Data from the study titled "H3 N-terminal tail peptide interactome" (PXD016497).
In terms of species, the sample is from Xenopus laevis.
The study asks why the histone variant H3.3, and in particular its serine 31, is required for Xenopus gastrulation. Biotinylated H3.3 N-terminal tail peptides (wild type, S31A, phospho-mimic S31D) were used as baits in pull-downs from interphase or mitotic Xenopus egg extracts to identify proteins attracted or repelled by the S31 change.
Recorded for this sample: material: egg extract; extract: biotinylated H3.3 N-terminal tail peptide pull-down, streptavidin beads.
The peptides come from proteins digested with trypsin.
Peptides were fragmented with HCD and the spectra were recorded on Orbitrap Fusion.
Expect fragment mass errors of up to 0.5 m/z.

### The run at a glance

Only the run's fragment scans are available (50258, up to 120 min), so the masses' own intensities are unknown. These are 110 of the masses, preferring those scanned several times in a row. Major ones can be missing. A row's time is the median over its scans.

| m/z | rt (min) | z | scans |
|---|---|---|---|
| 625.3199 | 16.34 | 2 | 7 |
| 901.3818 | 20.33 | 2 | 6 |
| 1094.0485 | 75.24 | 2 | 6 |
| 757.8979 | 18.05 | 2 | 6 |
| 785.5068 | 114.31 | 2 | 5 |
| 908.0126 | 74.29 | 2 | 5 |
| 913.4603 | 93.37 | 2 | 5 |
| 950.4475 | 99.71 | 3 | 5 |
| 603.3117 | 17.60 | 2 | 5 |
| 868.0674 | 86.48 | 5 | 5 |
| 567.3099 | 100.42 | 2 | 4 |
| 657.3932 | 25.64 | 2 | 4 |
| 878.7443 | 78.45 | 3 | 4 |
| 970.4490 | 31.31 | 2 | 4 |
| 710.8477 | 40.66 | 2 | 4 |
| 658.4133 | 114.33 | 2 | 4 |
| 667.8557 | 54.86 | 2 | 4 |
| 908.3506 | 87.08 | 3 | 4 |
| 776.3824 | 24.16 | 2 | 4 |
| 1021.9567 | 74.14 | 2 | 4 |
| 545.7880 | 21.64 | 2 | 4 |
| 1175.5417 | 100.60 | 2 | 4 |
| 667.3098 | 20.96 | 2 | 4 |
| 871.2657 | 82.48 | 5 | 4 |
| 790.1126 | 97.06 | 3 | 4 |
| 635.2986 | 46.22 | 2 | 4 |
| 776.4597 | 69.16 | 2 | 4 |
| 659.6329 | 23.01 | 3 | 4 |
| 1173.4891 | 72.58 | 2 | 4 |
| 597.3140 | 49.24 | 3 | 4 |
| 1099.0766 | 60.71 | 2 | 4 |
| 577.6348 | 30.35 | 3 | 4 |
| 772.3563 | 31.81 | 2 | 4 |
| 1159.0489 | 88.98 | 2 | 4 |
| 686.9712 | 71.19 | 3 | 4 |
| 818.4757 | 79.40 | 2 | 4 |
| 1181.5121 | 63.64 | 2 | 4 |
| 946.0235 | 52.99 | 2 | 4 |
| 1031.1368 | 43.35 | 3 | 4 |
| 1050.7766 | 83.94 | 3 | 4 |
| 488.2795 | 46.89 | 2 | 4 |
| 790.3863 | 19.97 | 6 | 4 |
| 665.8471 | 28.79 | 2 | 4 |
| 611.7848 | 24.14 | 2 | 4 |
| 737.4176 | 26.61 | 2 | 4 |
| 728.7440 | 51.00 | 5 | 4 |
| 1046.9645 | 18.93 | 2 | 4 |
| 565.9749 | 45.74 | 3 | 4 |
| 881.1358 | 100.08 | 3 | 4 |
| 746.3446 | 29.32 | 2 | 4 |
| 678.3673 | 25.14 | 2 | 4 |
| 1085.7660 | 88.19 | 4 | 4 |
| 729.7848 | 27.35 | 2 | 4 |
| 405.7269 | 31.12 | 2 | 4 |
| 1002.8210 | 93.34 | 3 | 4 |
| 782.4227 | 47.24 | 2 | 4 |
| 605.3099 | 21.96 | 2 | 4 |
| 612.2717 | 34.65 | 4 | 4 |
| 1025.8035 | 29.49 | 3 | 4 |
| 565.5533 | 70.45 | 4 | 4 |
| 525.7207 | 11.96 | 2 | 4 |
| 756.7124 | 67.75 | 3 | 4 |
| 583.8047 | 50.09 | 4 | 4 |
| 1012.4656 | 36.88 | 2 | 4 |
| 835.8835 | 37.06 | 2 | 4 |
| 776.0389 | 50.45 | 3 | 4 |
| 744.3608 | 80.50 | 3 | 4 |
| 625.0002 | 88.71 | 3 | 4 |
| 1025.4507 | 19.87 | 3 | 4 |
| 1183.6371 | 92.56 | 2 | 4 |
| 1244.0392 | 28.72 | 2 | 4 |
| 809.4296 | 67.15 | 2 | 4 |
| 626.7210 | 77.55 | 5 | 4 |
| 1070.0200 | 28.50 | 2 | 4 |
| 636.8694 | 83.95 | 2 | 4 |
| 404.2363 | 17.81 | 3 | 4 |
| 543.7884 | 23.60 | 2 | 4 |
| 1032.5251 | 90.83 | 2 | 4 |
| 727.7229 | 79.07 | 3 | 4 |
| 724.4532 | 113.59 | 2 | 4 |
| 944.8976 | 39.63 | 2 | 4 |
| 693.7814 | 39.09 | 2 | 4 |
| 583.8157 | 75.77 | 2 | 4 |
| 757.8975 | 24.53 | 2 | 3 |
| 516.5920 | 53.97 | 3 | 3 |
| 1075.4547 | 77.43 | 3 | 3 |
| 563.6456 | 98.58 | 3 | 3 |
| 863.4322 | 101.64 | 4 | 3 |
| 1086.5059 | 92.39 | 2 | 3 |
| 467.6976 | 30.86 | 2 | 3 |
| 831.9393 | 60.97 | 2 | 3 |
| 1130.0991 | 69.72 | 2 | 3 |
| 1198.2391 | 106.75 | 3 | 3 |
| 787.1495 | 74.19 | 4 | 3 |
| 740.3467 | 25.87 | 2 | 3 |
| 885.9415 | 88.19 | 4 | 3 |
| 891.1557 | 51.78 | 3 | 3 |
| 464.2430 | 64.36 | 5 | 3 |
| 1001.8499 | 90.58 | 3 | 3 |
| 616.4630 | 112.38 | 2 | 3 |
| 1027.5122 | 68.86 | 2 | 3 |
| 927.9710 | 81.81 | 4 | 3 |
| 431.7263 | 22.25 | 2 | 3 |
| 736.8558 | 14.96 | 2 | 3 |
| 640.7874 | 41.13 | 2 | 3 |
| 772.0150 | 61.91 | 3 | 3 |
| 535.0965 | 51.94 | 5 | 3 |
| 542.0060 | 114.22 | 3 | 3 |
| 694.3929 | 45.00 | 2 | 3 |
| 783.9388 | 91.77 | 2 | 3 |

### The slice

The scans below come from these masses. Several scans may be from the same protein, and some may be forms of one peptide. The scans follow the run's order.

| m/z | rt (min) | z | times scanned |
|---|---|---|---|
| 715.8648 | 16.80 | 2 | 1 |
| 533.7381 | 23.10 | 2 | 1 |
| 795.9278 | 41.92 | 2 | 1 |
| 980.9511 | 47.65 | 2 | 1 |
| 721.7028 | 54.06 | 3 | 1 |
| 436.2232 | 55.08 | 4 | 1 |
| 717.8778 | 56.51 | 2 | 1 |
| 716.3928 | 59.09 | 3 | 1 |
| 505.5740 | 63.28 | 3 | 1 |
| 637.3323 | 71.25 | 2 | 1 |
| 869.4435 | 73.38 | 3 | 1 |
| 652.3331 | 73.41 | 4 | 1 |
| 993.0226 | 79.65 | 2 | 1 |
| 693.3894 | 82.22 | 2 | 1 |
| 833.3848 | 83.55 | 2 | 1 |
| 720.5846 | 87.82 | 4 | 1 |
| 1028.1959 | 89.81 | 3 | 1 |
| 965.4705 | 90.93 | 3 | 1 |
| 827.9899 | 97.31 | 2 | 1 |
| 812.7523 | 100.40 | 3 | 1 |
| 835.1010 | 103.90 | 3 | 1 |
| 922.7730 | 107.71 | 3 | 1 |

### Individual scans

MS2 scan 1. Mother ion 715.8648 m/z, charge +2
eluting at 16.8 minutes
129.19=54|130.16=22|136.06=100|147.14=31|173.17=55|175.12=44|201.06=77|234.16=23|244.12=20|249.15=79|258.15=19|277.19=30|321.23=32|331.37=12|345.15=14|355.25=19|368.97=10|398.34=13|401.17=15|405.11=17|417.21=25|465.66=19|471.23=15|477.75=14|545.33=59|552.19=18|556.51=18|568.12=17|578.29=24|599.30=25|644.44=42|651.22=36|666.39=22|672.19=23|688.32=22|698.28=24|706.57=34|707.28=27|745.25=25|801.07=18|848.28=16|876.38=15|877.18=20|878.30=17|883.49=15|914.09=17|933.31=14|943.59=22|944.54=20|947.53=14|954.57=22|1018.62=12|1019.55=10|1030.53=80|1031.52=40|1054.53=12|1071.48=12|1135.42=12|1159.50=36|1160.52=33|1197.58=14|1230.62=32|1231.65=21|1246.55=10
Best match: SLAESGNQVQEIR
Estimated confidence: very strong, 99%
Protein: Pkp3-prov protein (pkp3.L, Q6DF93)
Explained peaks: 173.17 = a2, 175.12 = y1, 201.06 = b2, 244.12 = a3, 401.17 = b4, 417.21 = y3, 545.33 = y4, 644.44 = y5, 706.57 = p-18(2+), 943.59 = y8, 1030.53 = y9, 1031.52 = y9+i, 1159.50 = y10, 1160.52 = y10+i, 1230.62 = y11, 1231.65 = y11+i

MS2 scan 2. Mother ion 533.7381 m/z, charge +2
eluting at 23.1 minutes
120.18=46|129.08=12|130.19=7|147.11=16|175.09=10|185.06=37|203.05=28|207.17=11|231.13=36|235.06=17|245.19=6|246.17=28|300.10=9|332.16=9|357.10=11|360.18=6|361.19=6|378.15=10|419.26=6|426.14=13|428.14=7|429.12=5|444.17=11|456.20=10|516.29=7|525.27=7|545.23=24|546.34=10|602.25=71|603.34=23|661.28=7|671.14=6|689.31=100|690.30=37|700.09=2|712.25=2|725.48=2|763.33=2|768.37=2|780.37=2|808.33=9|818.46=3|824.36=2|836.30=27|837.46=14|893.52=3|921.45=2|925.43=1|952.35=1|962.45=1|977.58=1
Best match: DDFSGPSDVK
Estimated confidence: very strong, 99%
Protein: ZP domain-containing protein (XELAEV_18007399mg, A0A974E2A1)
Explained peaks: 120.18 = Imm-F, 129.08 = y1-18, 147.11 = y1, 203.05 = a2, 231.13 = b2, 246.17 = y2, 360.18 = b3-18, 361.19 = y3, 378.15 = b3, 545.23 = y5, 546.34 = y5+i, 602.25 = y6, 603.34 = y6+i, 689.31 = y7, 690.30 = y7+i, 818.46 = y8-18, 836.30 = y8, 837.46 = y8+i

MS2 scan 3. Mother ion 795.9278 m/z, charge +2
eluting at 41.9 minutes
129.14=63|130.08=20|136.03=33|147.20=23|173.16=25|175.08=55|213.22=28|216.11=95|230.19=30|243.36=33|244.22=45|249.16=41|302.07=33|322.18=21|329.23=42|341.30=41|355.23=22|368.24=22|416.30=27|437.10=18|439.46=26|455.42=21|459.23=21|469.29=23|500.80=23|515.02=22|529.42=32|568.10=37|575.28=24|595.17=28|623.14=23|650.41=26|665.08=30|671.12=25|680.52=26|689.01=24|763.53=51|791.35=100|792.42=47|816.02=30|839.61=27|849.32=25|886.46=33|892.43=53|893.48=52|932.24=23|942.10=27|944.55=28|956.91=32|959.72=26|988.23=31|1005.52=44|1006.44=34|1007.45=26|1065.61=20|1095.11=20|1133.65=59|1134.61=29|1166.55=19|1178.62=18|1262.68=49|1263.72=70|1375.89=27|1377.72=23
Best match: SQLEGALTPYDLKR
Estimated confidence: very strong, 99%
Protein: RNA cytidine acetyltransferase (NAT10, A0A974D1F3)
Explained peaks: 136.03 = Imm-Y, 175.08 = y1, 216.11 = b2, 329.23 = b3, 416.30 = y3, 791.35 = y6, 792.42 = y6+i, 892.43 = y7, 1005.52 = y8, 1006.44 = y8+i, 1133.65 = y10, 1134.61 = y10+i, 1262.68 = y11, 1375.89 = y12

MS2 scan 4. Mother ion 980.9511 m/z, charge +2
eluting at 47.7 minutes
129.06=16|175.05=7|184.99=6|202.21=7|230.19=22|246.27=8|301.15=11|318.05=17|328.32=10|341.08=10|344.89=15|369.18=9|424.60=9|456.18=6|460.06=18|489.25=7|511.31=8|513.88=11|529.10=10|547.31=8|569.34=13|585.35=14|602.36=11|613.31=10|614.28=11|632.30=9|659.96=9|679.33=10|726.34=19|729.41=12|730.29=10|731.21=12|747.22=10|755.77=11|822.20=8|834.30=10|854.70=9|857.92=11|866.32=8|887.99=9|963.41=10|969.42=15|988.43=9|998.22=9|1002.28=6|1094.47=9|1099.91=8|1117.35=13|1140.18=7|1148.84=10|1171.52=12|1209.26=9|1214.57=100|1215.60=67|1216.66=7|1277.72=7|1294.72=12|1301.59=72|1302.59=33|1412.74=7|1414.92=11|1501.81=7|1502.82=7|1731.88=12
Best match: TQDDSLSPEEQELQDVK
Estimated confidence: very strong, 99%
Protein: RNA cytidine acetyltransferase (NAT10, A0A974D1F3)
Explained peaks: 129.06 = y1-18, 202.21 = a2, 230.19 = b2, 246.27 = y2, 344.89 = b3, 460.06 = b4, 489.25 = y4, 529.10 = b5-18, 547.31 = b5, 585.35 = y5-17, 602.36 = y5, 632.30 = a6, 729.41 = b7-18, 731.21 = y6, 747.22 = b7, 866.32 = y15(2+), 988.43 = y8, 1117.35 = y9, 1214.57 = y10, 1215.60 = y10+i, 1301.59 = y11, 1302.59 = y11+i, 1414.92 = y12, 1501.81 = y13, 1502.82 = y13+i, 1731.88 = y15

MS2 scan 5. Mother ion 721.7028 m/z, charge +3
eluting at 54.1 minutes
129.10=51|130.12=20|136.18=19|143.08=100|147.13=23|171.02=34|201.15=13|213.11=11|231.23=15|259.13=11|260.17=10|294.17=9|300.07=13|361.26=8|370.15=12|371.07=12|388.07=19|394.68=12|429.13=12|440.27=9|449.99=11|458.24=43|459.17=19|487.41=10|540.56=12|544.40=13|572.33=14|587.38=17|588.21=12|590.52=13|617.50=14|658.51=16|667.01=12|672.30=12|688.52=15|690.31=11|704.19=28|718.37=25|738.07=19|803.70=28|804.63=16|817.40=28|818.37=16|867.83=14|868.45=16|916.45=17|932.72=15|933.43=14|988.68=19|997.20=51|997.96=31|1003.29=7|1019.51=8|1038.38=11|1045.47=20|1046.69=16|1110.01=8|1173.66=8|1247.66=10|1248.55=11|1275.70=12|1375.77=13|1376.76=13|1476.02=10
Best match: AVEEEMVTTKEVVMEPTLK
Estimated confidence: very strong, 99%
Protein: RNA cytidine acetyltransferase (NAT10, A0A974D1F3)
Explained peaks: 129.10 = y1-18, 143.08 = a2, 147.13 = y1, 171.02 = b2, 260.17 = y2, 294.17 = y5(2+), 300.07 = b3, 361.26 = y3, 429.13 = b4, 440.27 = y4-18, 458.24 = y4, 587.38 = y5 or y10(2+), 688.52 = y12(2+), 718.37 = y6, 738.07 = y13(2+), 803.70 = y14(2+), 817.40 = y7, 818.37 = y7+i, 868.45 = y15(2+), 916.45 = y8, 932.72 = y16(2+), 997.20 = y17(2+), 1045.47 = y9, 1173.66 = y10, 1247.66 = b11, 1375.77 = y12, 1376.76 = y12+i

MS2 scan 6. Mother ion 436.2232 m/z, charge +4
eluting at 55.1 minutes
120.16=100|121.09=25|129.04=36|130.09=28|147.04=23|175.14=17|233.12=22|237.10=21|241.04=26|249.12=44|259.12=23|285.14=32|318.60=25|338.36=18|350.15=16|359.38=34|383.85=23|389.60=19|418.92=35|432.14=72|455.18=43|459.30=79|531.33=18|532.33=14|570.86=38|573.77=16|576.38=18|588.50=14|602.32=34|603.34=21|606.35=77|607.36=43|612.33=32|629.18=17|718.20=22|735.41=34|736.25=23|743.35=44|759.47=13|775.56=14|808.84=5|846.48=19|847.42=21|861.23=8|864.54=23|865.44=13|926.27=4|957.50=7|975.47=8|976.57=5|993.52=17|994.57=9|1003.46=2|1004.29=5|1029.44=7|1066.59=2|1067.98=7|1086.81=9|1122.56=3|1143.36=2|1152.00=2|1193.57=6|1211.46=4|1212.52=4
Best match: FFHVAFEEEFGRVK
Estimated confidence: very strong, 99%
Protein: Eukaryotic translation initiation factor 3 subunit I (eif3i, Q66J51)
Explained peaks: 120.16 = Imm-F, 129.04 = y1-18, 147.04 = y1, 459.30 = y4, 531.33 = b4, 570.86 = y9(2+), 602.32 = b5, 606.35 = y5, 735.41 = y6, 846.48 = y7-18, 847.42 = y7-17, 864.54 = y7, 865.44 = y7+i, 975.47 = y8-18, 976.57 = y8-18+i, 993.52 = y8, 994.57 = y8+i, 1122.56 = y9-18, 1193.57 = y10-18, 1211.46 = y10

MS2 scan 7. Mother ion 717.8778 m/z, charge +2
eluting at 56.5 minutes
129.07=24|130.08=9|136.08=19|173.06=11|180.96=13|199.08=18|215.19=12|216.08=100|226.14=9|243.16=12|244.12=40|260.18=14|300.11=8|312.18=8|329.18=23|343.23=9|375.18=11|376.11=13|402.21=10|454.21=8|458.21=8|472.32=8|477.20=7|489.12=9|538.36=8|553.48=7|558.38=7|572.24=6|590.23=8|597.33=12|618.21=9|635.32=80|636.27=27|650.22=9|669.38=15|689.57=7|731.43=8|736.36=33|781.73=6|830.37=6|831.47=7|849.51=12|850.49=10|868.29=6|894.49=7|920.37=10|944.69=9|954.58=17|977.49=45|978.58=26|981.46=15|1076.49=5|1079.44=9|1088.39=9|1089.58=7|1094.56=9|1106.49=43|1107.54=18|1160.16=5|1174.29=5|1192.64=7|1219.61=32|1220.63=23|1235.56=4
Compared with scan 3, the neutral mass is about 156.10 Da lighter. Recurring here: that scan's b2 and b3. Moved by the same mass: scan 3's y3 to 260.18 (y2 here), y6 to 635.32 (y5 here), y7 to 736.36 (y6 here), y8 to 849.51 (y7 here), y10 to 977.49 (y9 here).
Best match: SQLEGALTPYDLK
Estimated confidence: very strong, 99%
Protein: RNA cytidine acetyltransferase (NAT10, A0A974D1F3)
Explained peaks: 129.07 = y1-18, 136.08 = Imm-Y, 199.08 = b2-17, 216.08 = b2, 243.16 = y2-17, 260.18 = y2, 312.18 = b3-17, 329.18 = b3, 375.18 = y3, 458.21 = b4, 538.36 = y4, 618.21 = y5-17, 635.32 = y5, 636.27 = y5+i, 736.36 = y6, 831.47 = y7-18, 849.51 = y7, 920.37 = y8, 977.49 = y9, 978.58 = y9+i, 1106.49 = y10, 1107.54 = y10+i, 1219.61 = y11, 1220.63 = y11+i

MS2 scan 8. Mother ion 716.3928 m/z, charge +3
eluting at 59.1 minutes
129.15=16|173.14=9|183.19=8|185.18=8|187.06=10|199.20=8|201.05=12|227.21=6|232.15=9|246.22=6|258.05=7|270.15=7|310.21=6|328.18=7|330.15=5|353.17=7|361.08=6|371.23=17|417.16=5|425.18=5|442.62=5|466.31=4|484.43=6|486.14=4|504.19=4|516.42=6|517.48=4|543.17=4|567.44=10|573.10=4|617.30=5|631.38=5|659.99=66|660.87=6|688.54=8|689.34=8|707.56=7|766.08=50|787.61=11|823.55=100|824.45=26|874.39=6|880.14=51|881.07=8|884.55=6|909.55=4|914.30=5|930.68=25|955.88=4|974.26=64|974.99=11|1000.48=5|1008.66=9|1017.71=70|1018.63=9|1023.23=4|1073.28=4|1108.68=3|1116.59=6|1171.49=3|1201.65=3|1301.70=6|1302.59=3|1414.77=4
Best match: ISSTIDVIGQTTTITRVEGR
Estimated confidence: very strong, 99%
Protein: Pre-mRNA 3'-end-processing factor FIP1 (fip1l1.S, A0A8J1LRH3)
Explained peaks: 173.14 = a2, 183.19 = b2-18, 201.05 = b2, 232.15 = y2, 270.15 = b3-18, 361.08 = y3, 371.23 = b4-18, 466.31 = y8(2+), 567.44 = y10(2+), 617.30 = b6, 631.38 = y11(2+), 659.99 = y12(2+), 766.08 = y14(2+), 823.55 = y15(2+), 880.14 = y16(2+), 930.68 = y17(2+), 974.26 = y18(2+), 1008.66 = y19-18(2+), 1017.71 = y19(2+), 1116.59 = y10-17, 1301.70 = y12-17, 1302.59 = y12-17+i, 1414.77 = y13-17

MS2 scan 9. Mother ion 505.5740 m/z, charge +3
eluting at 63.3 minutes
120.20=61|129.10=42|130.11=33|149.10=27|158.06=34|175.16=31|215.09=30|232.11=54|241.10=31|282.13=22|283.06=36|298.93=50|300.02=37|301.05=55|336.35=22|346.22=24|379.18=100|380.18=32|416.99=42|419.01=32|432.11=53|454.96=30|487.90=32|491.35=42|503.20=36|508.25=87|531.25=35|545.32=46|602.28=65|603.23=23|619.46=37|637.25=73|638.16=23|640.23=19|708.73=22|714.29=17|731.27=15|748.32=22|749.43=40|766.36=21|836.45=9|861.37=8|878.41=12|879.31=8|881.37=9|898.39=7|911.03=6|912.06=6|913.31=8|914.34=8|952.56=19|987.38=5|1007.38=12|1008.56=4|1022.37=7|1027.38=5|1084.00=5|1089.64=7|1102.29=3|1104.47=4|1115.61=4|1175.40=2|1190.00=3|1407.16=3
Relative to scan 6, the neutral mass is about 227.16 Da lighter. The peaks in common include scan 6's b4 and b5. Moved by the same mass: scan 6's y4 to 232.11 (y2 here), y5 to 379.18 (y3 here), y6 to 508.25 (y4 here), y7 to 637.25 (y5 here), y8 to 766.36 (y6 here).
Best match: FFHVAFEEEFGR
Estimated confidence: very strong, 99%
Protein: Eukaryotic translation initiation factor 3 subunit I (eif3i, Q66J51)
Explained peaks: 120.20 = Imm-F, 158.06 = y1-17, 175.16 = y1, 215.09 = y2-17, 232.11 = y2, 379.18 = y3, 380.18 = y3+i, 432.11 = b3, 508.25 = y4, 531.25 = b4, 602.28 = b5, 603.23 = b5+i, 637.25 = y5, 638.16 = y5+i, 731.27 = b6-18, 748.32 = y6-18, 749.43 = b6, 766.36 = y6, 878.41 = b7, 879.31 = b7+i, 913.31 = y7, 1007.38 = b8, 1008.56 = b8+i

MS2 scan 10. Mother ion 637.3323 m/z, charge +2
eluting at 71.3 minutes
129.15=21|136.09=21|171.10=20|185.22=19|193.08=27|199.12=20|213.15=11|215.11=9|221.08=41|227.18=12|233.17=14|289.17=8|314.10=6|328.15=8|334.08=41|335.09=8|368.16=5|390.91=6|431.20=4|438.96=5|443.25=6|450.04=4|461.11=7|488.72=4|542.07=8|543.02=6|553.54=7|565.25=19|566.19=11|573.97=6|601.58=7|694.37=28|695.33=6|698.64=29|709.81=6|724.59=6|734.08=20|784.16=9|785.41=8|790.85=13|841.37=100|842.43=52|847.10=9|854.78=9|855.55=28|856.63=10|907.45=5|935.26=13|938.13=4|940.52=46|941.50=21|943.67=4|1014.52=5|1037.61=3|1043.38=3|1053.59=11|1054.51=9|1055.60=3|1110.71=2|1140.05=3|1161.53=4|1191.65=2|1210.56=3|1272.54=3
Best match: GYLVFEYNLR
Estimated confidence: very strong, 99%
Protein: ZP domain-containing protein (XELAEV_18007399mg, A0A974E2A1)
Explained peaks: 136.09 = Imm-Y, 193.08 = a2, 221.08 = b2, 334.08 = b3, 565.25 = y4, 694.37 = y5, 695.33 = y5+i, 841.37 = y6, 842.43 = y6+i, 940.52 = y7, 941.50 = y7+i, 1053.59 = y8, 1054.51 = y8+i

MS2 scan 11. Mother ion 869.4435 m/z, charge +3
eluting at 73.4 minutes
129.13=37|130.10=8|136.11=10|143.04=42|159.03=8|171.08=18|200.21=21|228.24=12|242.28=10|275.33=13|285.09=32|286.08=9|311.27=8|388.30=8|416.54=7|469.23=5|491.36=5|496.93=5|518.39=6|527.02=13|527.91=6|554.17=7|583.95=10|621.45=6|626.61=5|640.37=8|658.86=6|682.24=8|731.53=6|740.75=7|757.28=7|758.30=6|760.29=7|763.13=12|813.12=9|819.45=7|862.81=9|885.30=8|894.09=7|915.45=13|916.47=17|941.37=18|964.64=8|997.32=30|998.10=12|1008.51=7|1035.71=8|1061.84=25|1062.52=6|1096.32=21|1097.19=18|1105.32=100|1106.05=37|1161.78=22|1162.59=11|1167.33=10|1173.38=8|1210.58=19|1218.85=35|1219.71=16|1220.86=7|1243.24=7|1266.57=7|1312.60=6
Best match: GINLSEYVIRGDDEEWNEVLKK
Estimated confidence: very strong, 99%
Protein: RNA cytidine acetyltransferase (NAT10, A0A974D1F3)
Explained peaks: 129.13 = y1-18, 136.11 = Imm-Y, 143.04 = a2, 159.03 = Imm-W, 171.08 = b2, 275.33 = y2, 285.09 = b3, 388.30 = y3, 760.29 = b7-17, 813.12 = y20(3+), 915.45 = y15(2+), 916.47 = y7, 997.32 = y16(2+), 1061.84 = y17(2+), 1105.32 = y18(2+), 1161.78 = y19(2+), 1218.85 = y20(2+)

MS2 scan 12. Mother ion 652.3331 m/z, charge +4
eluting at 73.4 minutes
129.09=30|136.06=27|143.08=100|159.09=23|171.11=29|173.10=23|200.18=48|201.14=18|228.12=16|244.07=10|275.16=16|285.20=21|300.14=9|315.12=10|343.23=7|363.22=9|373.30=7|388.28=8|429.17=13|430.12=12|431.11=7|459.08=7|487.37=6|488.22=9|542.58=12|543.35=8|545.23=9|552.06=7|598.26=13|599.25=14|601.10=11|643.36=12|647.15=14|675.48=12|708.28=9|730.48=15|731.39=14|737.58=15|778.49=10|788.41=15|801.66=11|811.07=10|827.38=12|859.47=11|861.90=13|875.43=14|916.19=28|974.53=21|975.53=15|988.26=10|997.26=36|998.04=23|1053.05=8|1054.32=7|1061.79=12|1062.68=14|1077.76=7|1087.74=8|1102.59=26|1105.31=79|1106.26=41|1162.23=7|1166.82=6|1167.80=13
The same neutral mass as scan 11, in a different charge state and at about the same time. Shared peaks include scan 11's b2, b3, y2, y3, y16(2+), y17(2+) and y18(2+).
Best match: GINLSEYVIRGDDEEWNEVLKK
Estimated confidence: very strong, 99%
Protein: RNA cytidine acetyltransferase (NAT10, A0A974D1F3)
Explained peaks: 129.09 = y1-18, 136.06 = Imm-Y, 143.08 = a2, 159.09 = Imm-W, 171.11 = b2, 275.16 = y2, 285.20 = b3, 388.28 = y3, 459.08 = y7(2+), 487.37 = y4, 488.22 = y12(3+), 730.48 = y6, 997.26 = y16(2+), 1061.79 = y17(2+), 1105.31 = y18(2+), 1166.82 = b20(2+)

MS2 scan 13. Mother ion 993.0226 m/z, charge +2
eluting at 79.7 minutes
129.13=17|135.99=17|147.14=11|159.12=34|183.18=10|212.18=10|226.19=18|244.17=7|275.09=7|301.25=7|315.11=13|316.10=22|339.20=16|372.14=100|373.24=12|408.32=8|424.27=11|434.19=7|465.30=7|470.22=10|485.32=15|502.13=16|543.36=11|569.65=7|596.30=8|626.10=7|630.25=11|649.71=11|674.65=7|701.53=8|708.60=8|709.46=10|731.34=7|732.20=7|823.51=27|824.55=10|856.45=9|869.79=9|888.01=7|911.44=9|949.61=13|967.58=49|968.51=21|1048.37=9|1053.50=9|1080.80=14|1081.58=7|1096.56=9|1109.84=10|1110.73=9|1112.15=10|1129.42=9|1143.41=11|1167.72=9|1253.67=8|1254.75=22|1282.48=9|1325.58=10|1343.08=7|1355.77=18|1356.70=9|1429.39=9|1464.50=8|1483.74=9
Best match: SDLWQTSSIGSPLQIPQK
Estimated confidence: very strong, 99%
Protein: Serine/arginine repetitive matrix protein 2 isoform X1 (srrm2.S, A0A8J1LZE9)
Explained peaks: 129.13 = y1-18, 147.14 = y1, 159.12 = Imm-W, 275.09 = y2, 316.10 = b3, 372.14 = y3, 373.24 = y3+i, 485.32 = y4, 502.13 = b4, 596.30 = y5-17, 630.25 = b5, 709.46 = y6-17, 731.34 = b6, 823.51 = y7, 824.55 = y7+i, 949.61 = y17(2+) or y9-18, 967.58 = y9, 968.51 = y9+i, 1080.80 = y10, 1167.72 = y11, 1254.75 = y12, 1355.77 = y13, 1356.70 = y13+i, 1483.74 = y14 or b14-17

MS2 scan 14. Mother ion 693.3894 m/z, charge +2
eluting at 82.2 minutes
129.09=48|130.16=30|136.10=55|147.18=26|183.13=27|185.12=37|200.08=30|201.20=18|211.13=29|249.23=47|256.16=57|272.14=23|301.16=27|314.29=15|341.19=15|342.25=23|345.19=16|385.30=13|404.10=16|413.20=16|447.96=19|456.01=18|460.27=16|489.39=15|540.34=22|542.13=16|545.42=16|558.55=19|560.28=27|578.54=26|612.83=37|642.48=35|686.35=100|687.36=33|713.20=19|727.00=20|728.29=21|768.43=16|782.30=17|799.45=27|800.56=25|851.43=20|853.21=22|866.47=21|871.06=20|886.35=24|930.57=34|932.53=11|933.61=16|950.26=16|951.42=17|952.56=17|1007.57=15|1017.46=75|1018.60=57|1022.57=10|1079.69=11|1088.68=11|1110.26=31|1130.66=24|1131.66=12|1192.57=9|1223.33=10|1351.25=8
Best match: AALLSMLPEDVVK
Estimated confidence: very strong, 99%
Protein: Tetratricopeptide repeat protein 39B (ttc39b, Q5XHH9)
Explained peaks: 129.09 = y1-18, 147.18 = y1, 256.16 = b3, 341.19 = a4, 345.19 = y3, 460.27 = y4, 686.35 = y6, 687.36 = y6+i, 799.45 = y7, 930.57 = y8, 1017.46 = y9, 1018.60 = y9+i, 1130.66 = y10, 1131.66 = y10+i

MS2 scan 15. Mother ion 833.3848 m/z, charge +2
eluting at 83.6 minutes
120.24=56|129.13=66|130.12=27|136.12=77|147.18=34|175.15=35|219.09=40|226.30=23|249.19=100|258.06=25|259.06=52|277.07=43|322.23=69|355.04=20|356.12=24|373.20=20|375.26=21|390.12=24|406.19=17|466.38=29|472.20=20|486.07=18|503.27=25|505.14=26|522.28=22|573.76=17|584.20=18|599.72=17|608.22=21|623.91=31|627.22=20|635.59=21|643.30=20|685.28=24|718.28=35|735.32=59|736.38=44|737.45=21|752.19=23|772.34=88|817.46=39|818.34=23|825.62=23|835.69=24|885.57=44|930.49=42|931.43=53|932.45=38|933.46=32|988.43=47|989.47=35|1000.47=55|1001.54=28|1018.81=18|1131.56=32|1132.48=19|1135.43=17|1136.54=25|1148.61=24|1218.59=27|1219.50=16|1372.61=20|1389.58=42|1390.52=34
Best match: YLGNSMDLSTFDFR
Estimated confidence: very strong, 99%
Protein: Methyl-CpG binding domain protein 3 S homeolog (mbd3.S, Q9PUM8)
Explained peaks: 120.24 = Imm-F, 175.15 = y1, 249.19 = a2, 259.06 = b2-18, 277.07 = b2, 322.23 = y2, 584.20 = y4, 685.28 = y5, 752.19 = y13(2+), 772.34 = y6, 885.57 = y7, 1000.47 = y8, 1001.54 = y8+i, 1131.56 = y9, 1132.48 = y9+i, 1218.59 = y10, 1219.50 = y10+i, 1372.61 = y12-17, 1389.58 = y12, 1390.52 = y12+i

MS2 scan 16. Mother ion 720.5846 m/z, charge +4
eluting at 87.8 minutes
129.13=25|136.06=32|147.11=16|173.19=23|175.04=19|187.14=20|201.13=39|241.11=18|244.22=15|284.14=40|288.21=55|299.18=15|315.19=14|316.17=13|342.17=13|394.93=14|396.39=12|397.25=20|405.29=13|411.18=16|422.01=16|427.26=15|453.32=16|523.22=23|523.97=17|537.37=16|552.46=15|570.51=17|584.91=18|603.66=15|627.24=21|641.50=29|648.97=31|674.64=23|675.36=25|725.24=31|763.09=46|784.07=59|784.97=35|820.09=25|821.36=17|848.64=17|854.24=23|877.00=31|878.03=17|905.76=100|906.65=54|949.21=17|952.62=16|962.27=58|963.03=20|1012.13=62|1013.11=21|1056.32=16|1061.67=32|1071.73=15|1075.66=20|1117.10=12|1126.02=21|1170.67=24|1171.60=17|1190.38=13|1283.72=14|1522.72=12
Best match: TLHEDEESDQEPWLTAFWKDFQK
Estimated confidence: very strong, 99%
Protein: RNA cytidine acetyltransferase (NAT10, A0A974D1F3)
Explained peaks: 147.11 = y1, 187.14 = a2, 241.11 = b4(2+), 422.01 = y3, 523.22 = y12(3+), 537.37 = y4, 725.24 = b6, 784.07 = y12(2+), 820.09 = b20(3+), 848.64 = y13(2+), 854.24 = b7, 905.76 = b15(2+), 1056.32 = b9, 1170.67 = y9, 1171.60 = y9+i, 1283.72 = y10

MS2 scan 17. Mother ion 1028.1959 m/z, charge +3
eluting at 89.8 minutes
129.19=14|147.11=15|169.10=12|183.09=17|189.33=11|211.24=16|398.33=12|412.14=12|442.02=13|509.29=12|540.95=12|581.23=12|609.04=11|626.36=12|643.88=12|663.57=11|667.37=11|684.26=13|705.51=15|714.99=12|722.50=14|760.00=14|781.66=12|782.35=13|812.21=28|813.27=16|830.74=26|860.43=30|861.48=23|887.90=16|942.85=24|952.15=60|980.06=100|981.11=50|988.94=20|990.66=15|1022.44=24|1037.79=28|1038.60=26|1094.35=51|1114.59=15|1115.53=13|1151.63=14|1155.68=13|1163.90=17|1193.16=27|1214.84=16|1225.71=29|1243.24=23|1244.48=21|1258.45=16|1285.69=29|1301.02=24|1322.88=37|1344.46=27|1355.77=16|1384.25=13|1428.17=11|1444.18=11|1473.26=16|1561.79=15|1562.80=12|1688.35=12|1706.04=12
Best match: IDPLGTGQLLDPSNVYLGQCHPSSTTVLR at M+1
Estimated confidence: strong, 90%
Protein: ZP domain-containing protein (XELAEV_18007399mg, A0A974E2A1)
Explained peaks: 626.36 = a7, 781.66 = y14(2+), 782.35 = b8, 830.74 = y15(2+), 860.43 = y8, 887.90 = y16(2+), 952.15 = y27(3+), 980.06 = y18(2+), 990.66 = b10-18 or y28(3+), 1037.79 = y19(2+), 1094.35 = y20(2+), 1214.84 = y22(2+), 1243.24 = y23(2+), 1285.69 = y12, 1561.79 = y14, 1562.80 = y14+i

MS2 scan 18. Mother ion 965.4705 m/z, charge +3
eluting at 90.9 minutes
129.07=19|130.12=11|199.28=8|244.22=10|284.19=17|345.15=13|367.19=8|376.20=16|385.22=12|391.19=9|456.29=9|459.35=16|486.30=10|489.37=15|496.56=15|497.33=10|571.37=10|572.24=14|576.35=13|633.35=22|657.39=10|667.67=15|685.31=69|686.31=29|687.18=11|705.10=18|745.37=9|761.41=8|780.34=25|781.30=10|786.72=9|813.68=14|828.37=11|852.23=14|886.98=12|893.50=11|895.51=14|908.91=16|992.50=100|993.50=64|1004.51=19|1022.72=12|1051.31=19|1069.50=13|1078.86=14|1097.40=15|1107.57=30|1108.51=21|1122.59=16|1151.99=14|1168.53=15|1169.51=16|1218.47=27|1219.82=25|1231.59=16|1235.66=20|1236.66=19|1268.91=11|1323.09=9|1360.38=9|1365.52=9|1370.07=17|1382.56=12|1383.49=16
Best match: KASGDLIPWTVSEQFQDPDFGSLSGGR
Estimated confidence: very strong, 99%
Protein: RNA cytidine acetyltransferase (NAT10, A0A974D1F3)
Explained peaks: 376.20 = y4, 459.35 = b5, 489.37 = y5, 572.24 = b6, 576.35 = y6, 633.35 = y7, 657.39 = a7, 685.31 = b7, 686.31 = b7+i, 780.34 = y8, 781.30 = y8+i, 895.51 = y9, 992.50 = y10, 993.50 = y10+i, 1069.50 = b10, 1107.57 = y11, 1108.51 = y11+i, 1122.59 = b20-18(2+), 1168.53 = b11, 1218.47 = y22(2+) or y12-17, 1235.66 = y12, 1236.66 = y12+i, 1382.56 = y13

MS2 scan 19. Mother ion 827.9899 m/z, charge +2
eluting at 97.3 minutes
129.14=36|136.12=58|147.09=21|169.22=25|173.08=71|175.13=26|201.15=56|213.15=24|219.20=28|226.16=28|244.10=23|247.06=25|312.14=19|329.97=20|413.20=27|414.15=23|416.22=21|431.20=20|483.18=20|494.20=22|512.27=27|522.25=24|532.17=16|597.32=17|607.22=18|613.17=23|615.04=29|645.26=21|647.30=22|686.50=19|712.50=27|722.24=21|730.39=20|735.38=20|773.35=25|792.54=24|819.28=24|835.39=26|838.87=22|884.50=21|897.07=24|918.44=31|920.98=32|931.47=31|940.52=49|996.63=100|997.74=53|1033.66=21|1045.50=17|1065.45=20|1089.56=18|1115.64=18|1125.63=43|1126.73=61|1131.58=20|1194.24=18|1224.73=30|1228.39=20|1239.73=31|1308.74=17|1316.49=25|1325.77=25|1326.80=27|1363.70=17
Best match: TVETVEGGGIVVLLLR
Estimated confidence: very strong, 99%
Protein: RNA cytidine acetyltransferase (NAT10, A0A974D1F3)
Explained peaks: 173.08 = a2, 175.13 = y1, 201.15 = b2, 312.14 = b3-18, 413.20 = b4-18, 431.20 = b4, 512.27 = b5-18, 613.17 = y12(2+), 712.50 = y6, 773.35 = b8, 996.63 = y10, 997.74 = y10+i, 1125.63 = y11, 1224.73 = y12, 1308.74 = y13-17, 1325.77 = y13

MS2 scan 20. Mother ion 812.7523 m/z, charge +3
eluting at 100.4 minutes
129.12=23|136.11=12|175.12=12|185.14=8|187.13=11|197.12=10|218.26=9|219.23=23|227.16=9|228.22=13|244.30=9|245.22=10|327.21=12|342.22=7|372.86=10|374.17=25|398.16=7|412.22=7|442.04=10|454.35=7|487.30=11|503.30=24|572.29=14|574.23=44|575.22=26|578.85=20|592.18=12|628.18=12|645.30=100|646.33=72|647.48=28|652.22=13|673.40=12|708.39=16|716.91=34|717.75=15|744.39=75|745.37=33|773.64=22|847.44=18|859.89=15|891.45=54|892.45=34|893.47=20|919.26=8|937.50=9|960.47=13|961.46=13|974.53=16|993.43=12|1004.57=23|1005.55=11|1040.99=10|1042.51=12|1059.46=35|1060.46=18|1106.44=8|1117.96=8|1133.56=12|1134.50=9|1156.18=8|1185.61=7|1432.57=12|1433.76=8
Best match: SGSLNIKEDDPFELFVAATNIR
Estimated confidence: very strong, 99%
Protein: RNA cytidine acetyltransferase (NAT10, A0A974D1F3)
Explained peaks: 175.12 = y1, 327.21 = b4-18, 372.86 = y7(2+), 503.30 = y4, 572.29 = b6, 574.23 = y5, 578.85 = b11(2+), 645.30 = y6, 652.22 = b12(2+), 716.91 = b13(2+), 744.39 = y7, 745.37 = y7+i, 773.64 = b14(2+), 859.89 = y15-18(2+), 891.45 = y8, 892.45 = y8+i, 1004.57 = y9, 1005.55 = y9+i, 1042.51 = b10-17, 1059.46 = b10, 1060.46 = b10+i, 1133.56 = y10, 1134.50 = y10+i, 1432.57 = b13, 1433.76 = b13+i

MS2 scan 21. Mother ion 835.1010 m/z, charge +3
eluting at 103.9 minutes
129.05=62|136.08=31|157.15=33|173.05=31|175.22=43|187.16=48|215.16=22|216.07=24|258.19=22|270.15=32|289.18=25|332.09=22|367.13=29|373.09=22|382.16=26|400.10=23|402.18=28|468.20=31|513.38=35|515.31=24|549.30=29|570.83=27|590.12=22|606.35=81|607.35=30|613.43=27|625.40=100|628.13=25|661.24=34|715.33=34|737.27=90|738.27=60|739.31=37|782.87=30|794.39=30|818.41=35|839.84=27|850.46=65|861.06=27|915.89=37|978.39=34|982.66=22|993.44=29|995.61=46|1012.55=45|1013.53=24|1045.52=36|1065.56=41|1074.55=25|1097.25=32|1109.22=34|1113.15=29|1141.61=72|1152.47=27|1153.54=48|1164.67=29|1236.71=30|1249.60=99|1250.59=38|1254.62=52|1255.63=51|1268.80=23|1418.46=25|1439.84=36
Best match: GVDQLEKEIELPSSQLMGLFNR
Estimated confidence: very strong, 99%
Protein: RNA cytidine acetyltransferase (NAT10, A0A974D1F3)
Explained peaks: 129.05 = a2, 157.15 = b2, 175.22 = y1, 289.18 = y2, 382.16 = b4-18, 400.10 = b4, 513.38 = b5, 549.30 = y4, 606.35 = y5, 607.35 = y5+i, 625.40 = y11(2+), 628.13 = b11(2+), 737.27 = y6, 794.39 = y14-17(2+) or y14-18(2+), 850.46 = y7, 978.39 = y8 or b18(2+), 1012.55 = b9, 1013.53 = b9+i, 1065.56 = y9, 1141.61 = b10, 1152.47 = y10, 1236.71 = b11-18, 1249.60 = y11, 1250.59 = y11+i, 1254.62 = b11, 1255.63 = b11+i

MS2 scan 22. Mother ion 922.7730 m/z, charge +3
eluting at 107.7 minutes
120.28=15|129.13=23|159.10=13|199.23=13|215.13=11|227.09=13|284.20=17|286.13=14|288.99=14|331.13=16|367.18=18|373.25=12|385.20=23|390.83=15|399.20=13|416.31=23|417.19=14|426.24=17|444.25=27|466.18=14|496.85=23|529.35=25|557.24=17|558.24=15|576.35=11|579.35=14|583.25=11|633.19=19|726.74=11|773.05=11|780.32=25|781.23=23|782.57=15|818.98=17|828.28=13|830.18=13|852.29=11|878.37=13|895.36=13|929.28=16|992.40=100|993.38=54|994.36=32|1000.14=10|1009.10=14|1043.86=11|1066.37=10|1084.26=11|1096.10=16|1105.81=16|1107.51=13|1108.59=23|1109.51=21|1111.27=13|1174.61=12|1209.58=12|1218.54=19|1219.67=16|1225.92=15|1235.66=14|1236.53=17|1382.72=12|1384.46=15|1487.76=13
Relative to scan 18, the neutral mass is about 128.09 Da lighter. Shared peaks include that scan's y6, y7, y8, y9, y10, y11, y12 and y13. Shifted by that mass: scan 18's b5 to 331.13 (b4 here), b6 to 444.25 (b5 here), b7 to 557.24 (b6 here).
Best match: ASGDLIPWTVSEQFQDPDFGSLSGGR
Estimated confidence: very strong, 99%
Protein: RNA cytidine acetyltransferase (NAT10, A0A974D1F3)
Explained peaks: 288.99 = y3 or y6(2+), 331.13 = b4, 390.83 = y8(2+), 426.24 = b5-18, 444.25 = b5, 496.85 = y10(2+), 557.24 = b6, 576.35 = y6, 633.19 = y7, 780.32 = y8, 878.37 = y9-17, 895.36 = y9, 992.40 = y10, 993.38 = y10+i, 1096.10 = b20(2+), 1107.51 = y11, 1209.58 = y22-18(2+), 1218.54 = y22(2+), 1235.66 = y12, 1382.72 = y13

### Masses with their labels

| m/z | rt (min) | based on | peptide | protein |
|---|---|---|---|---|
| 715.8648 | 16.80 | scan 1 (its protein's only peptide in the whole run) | SLAESGNQVQEIR | pkp3.L (rests on one peptide) |
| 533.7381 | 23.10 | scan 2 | DDFSGPSDVK | ZP domain-containing protein (A0A974E2A1) |
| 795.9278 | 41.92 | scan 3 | SQLEGALTPYDLKR | NAT10 |
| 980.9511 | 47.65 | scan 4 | TQDDSLSPEEQELQDVK | NAT10 |
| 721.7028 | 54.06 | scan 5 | AVEEEMVTTKEVVMEPTLK | NAT10 |
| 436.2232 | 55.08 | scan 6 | FFHVAFEEEFGRVK | eif3i |
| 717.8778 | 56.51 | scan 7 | SQLEGALTPYDLK | NAT10 |
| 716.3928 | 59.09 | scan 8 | ISSTIDVIGQTTTITRVEGR | fip1l1.S |
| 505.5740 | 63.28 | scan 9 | FFHVAFEEEFGR | eif3i |
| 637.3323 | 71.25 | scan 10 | GYLVFEYNLR | ZP domain-containing protein (A0A974E2A1) |
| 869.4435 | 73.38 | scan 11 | GINLSEYVIRGDDEEWNEVLKK | NAT10 |
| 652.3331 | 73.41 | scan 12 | GINLSEYVIRGDDEEWNEVLKK | NAT10 |
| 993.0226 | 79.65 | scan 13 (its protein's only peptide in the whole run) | SDLWQTSSIGSPLQIPQK | srrm2.S (rests on one peptide) |
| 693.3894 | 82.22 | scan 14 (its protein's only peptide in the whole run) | AALLSMLPEDVVK | ttc39b (rests on one peptide) |
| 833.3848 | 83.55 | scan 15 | YLGNSMDLSTFDFR | mbd3.S |
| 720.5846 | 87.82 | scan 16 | TLHEDEESDQEPWLTAFWKDFQK | NAT10 |
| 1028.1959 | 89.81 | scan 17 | IDPLGTGQLLDPSNVYLGQCHPSSTTVLR at M+1 | ZP domain-containing protein (A0A974E2A1) |
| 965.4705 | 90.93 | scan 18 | KASGDLIPWTVSEQFQDPDFGSLSGGR | NAT10 |
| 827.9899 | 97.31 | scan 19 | TVETVEGGGIVVLLLR | NAT10 |
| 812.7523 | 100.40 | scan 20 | SGSLNIKEDDPFELFVAATNIR | NAT10 |
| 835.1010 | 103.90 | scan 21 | GVDQLEKEIELPSSQLMGLFNR | NAT10 |
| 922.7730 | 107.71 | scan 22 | ASGDLIPWTVSEQFQDPDFGSLSGGR | NAT10 |

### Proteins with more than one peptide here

- Scans 2, 10 and 17: 3 peptides of ZP domain-containing protein (XELAEV_18007399mg, A0A974E2A1). These scans cover residues 43-81 and 156-165 of its 406 residues.
- Scans 3, 4, 5, 7, 11, 12, 16, 18, 19, 20, 21 and 22: 11 peptides of RNA cytidine acetyltransferase (NAT10, A0A974D1F3). These scans cover residues 207-228, 262-277, 348-364, 724-750, 876-898, 936-949, 1001-1022, 1038-1056 and 1082-1103 of its 1146 residues.
- Scans 6 and 9: 2 peptides of Eukaryotic translation initiation factor 3 subunit I (eif3i, Q66J51). These scans cover residues 269-282 of its 325 residues.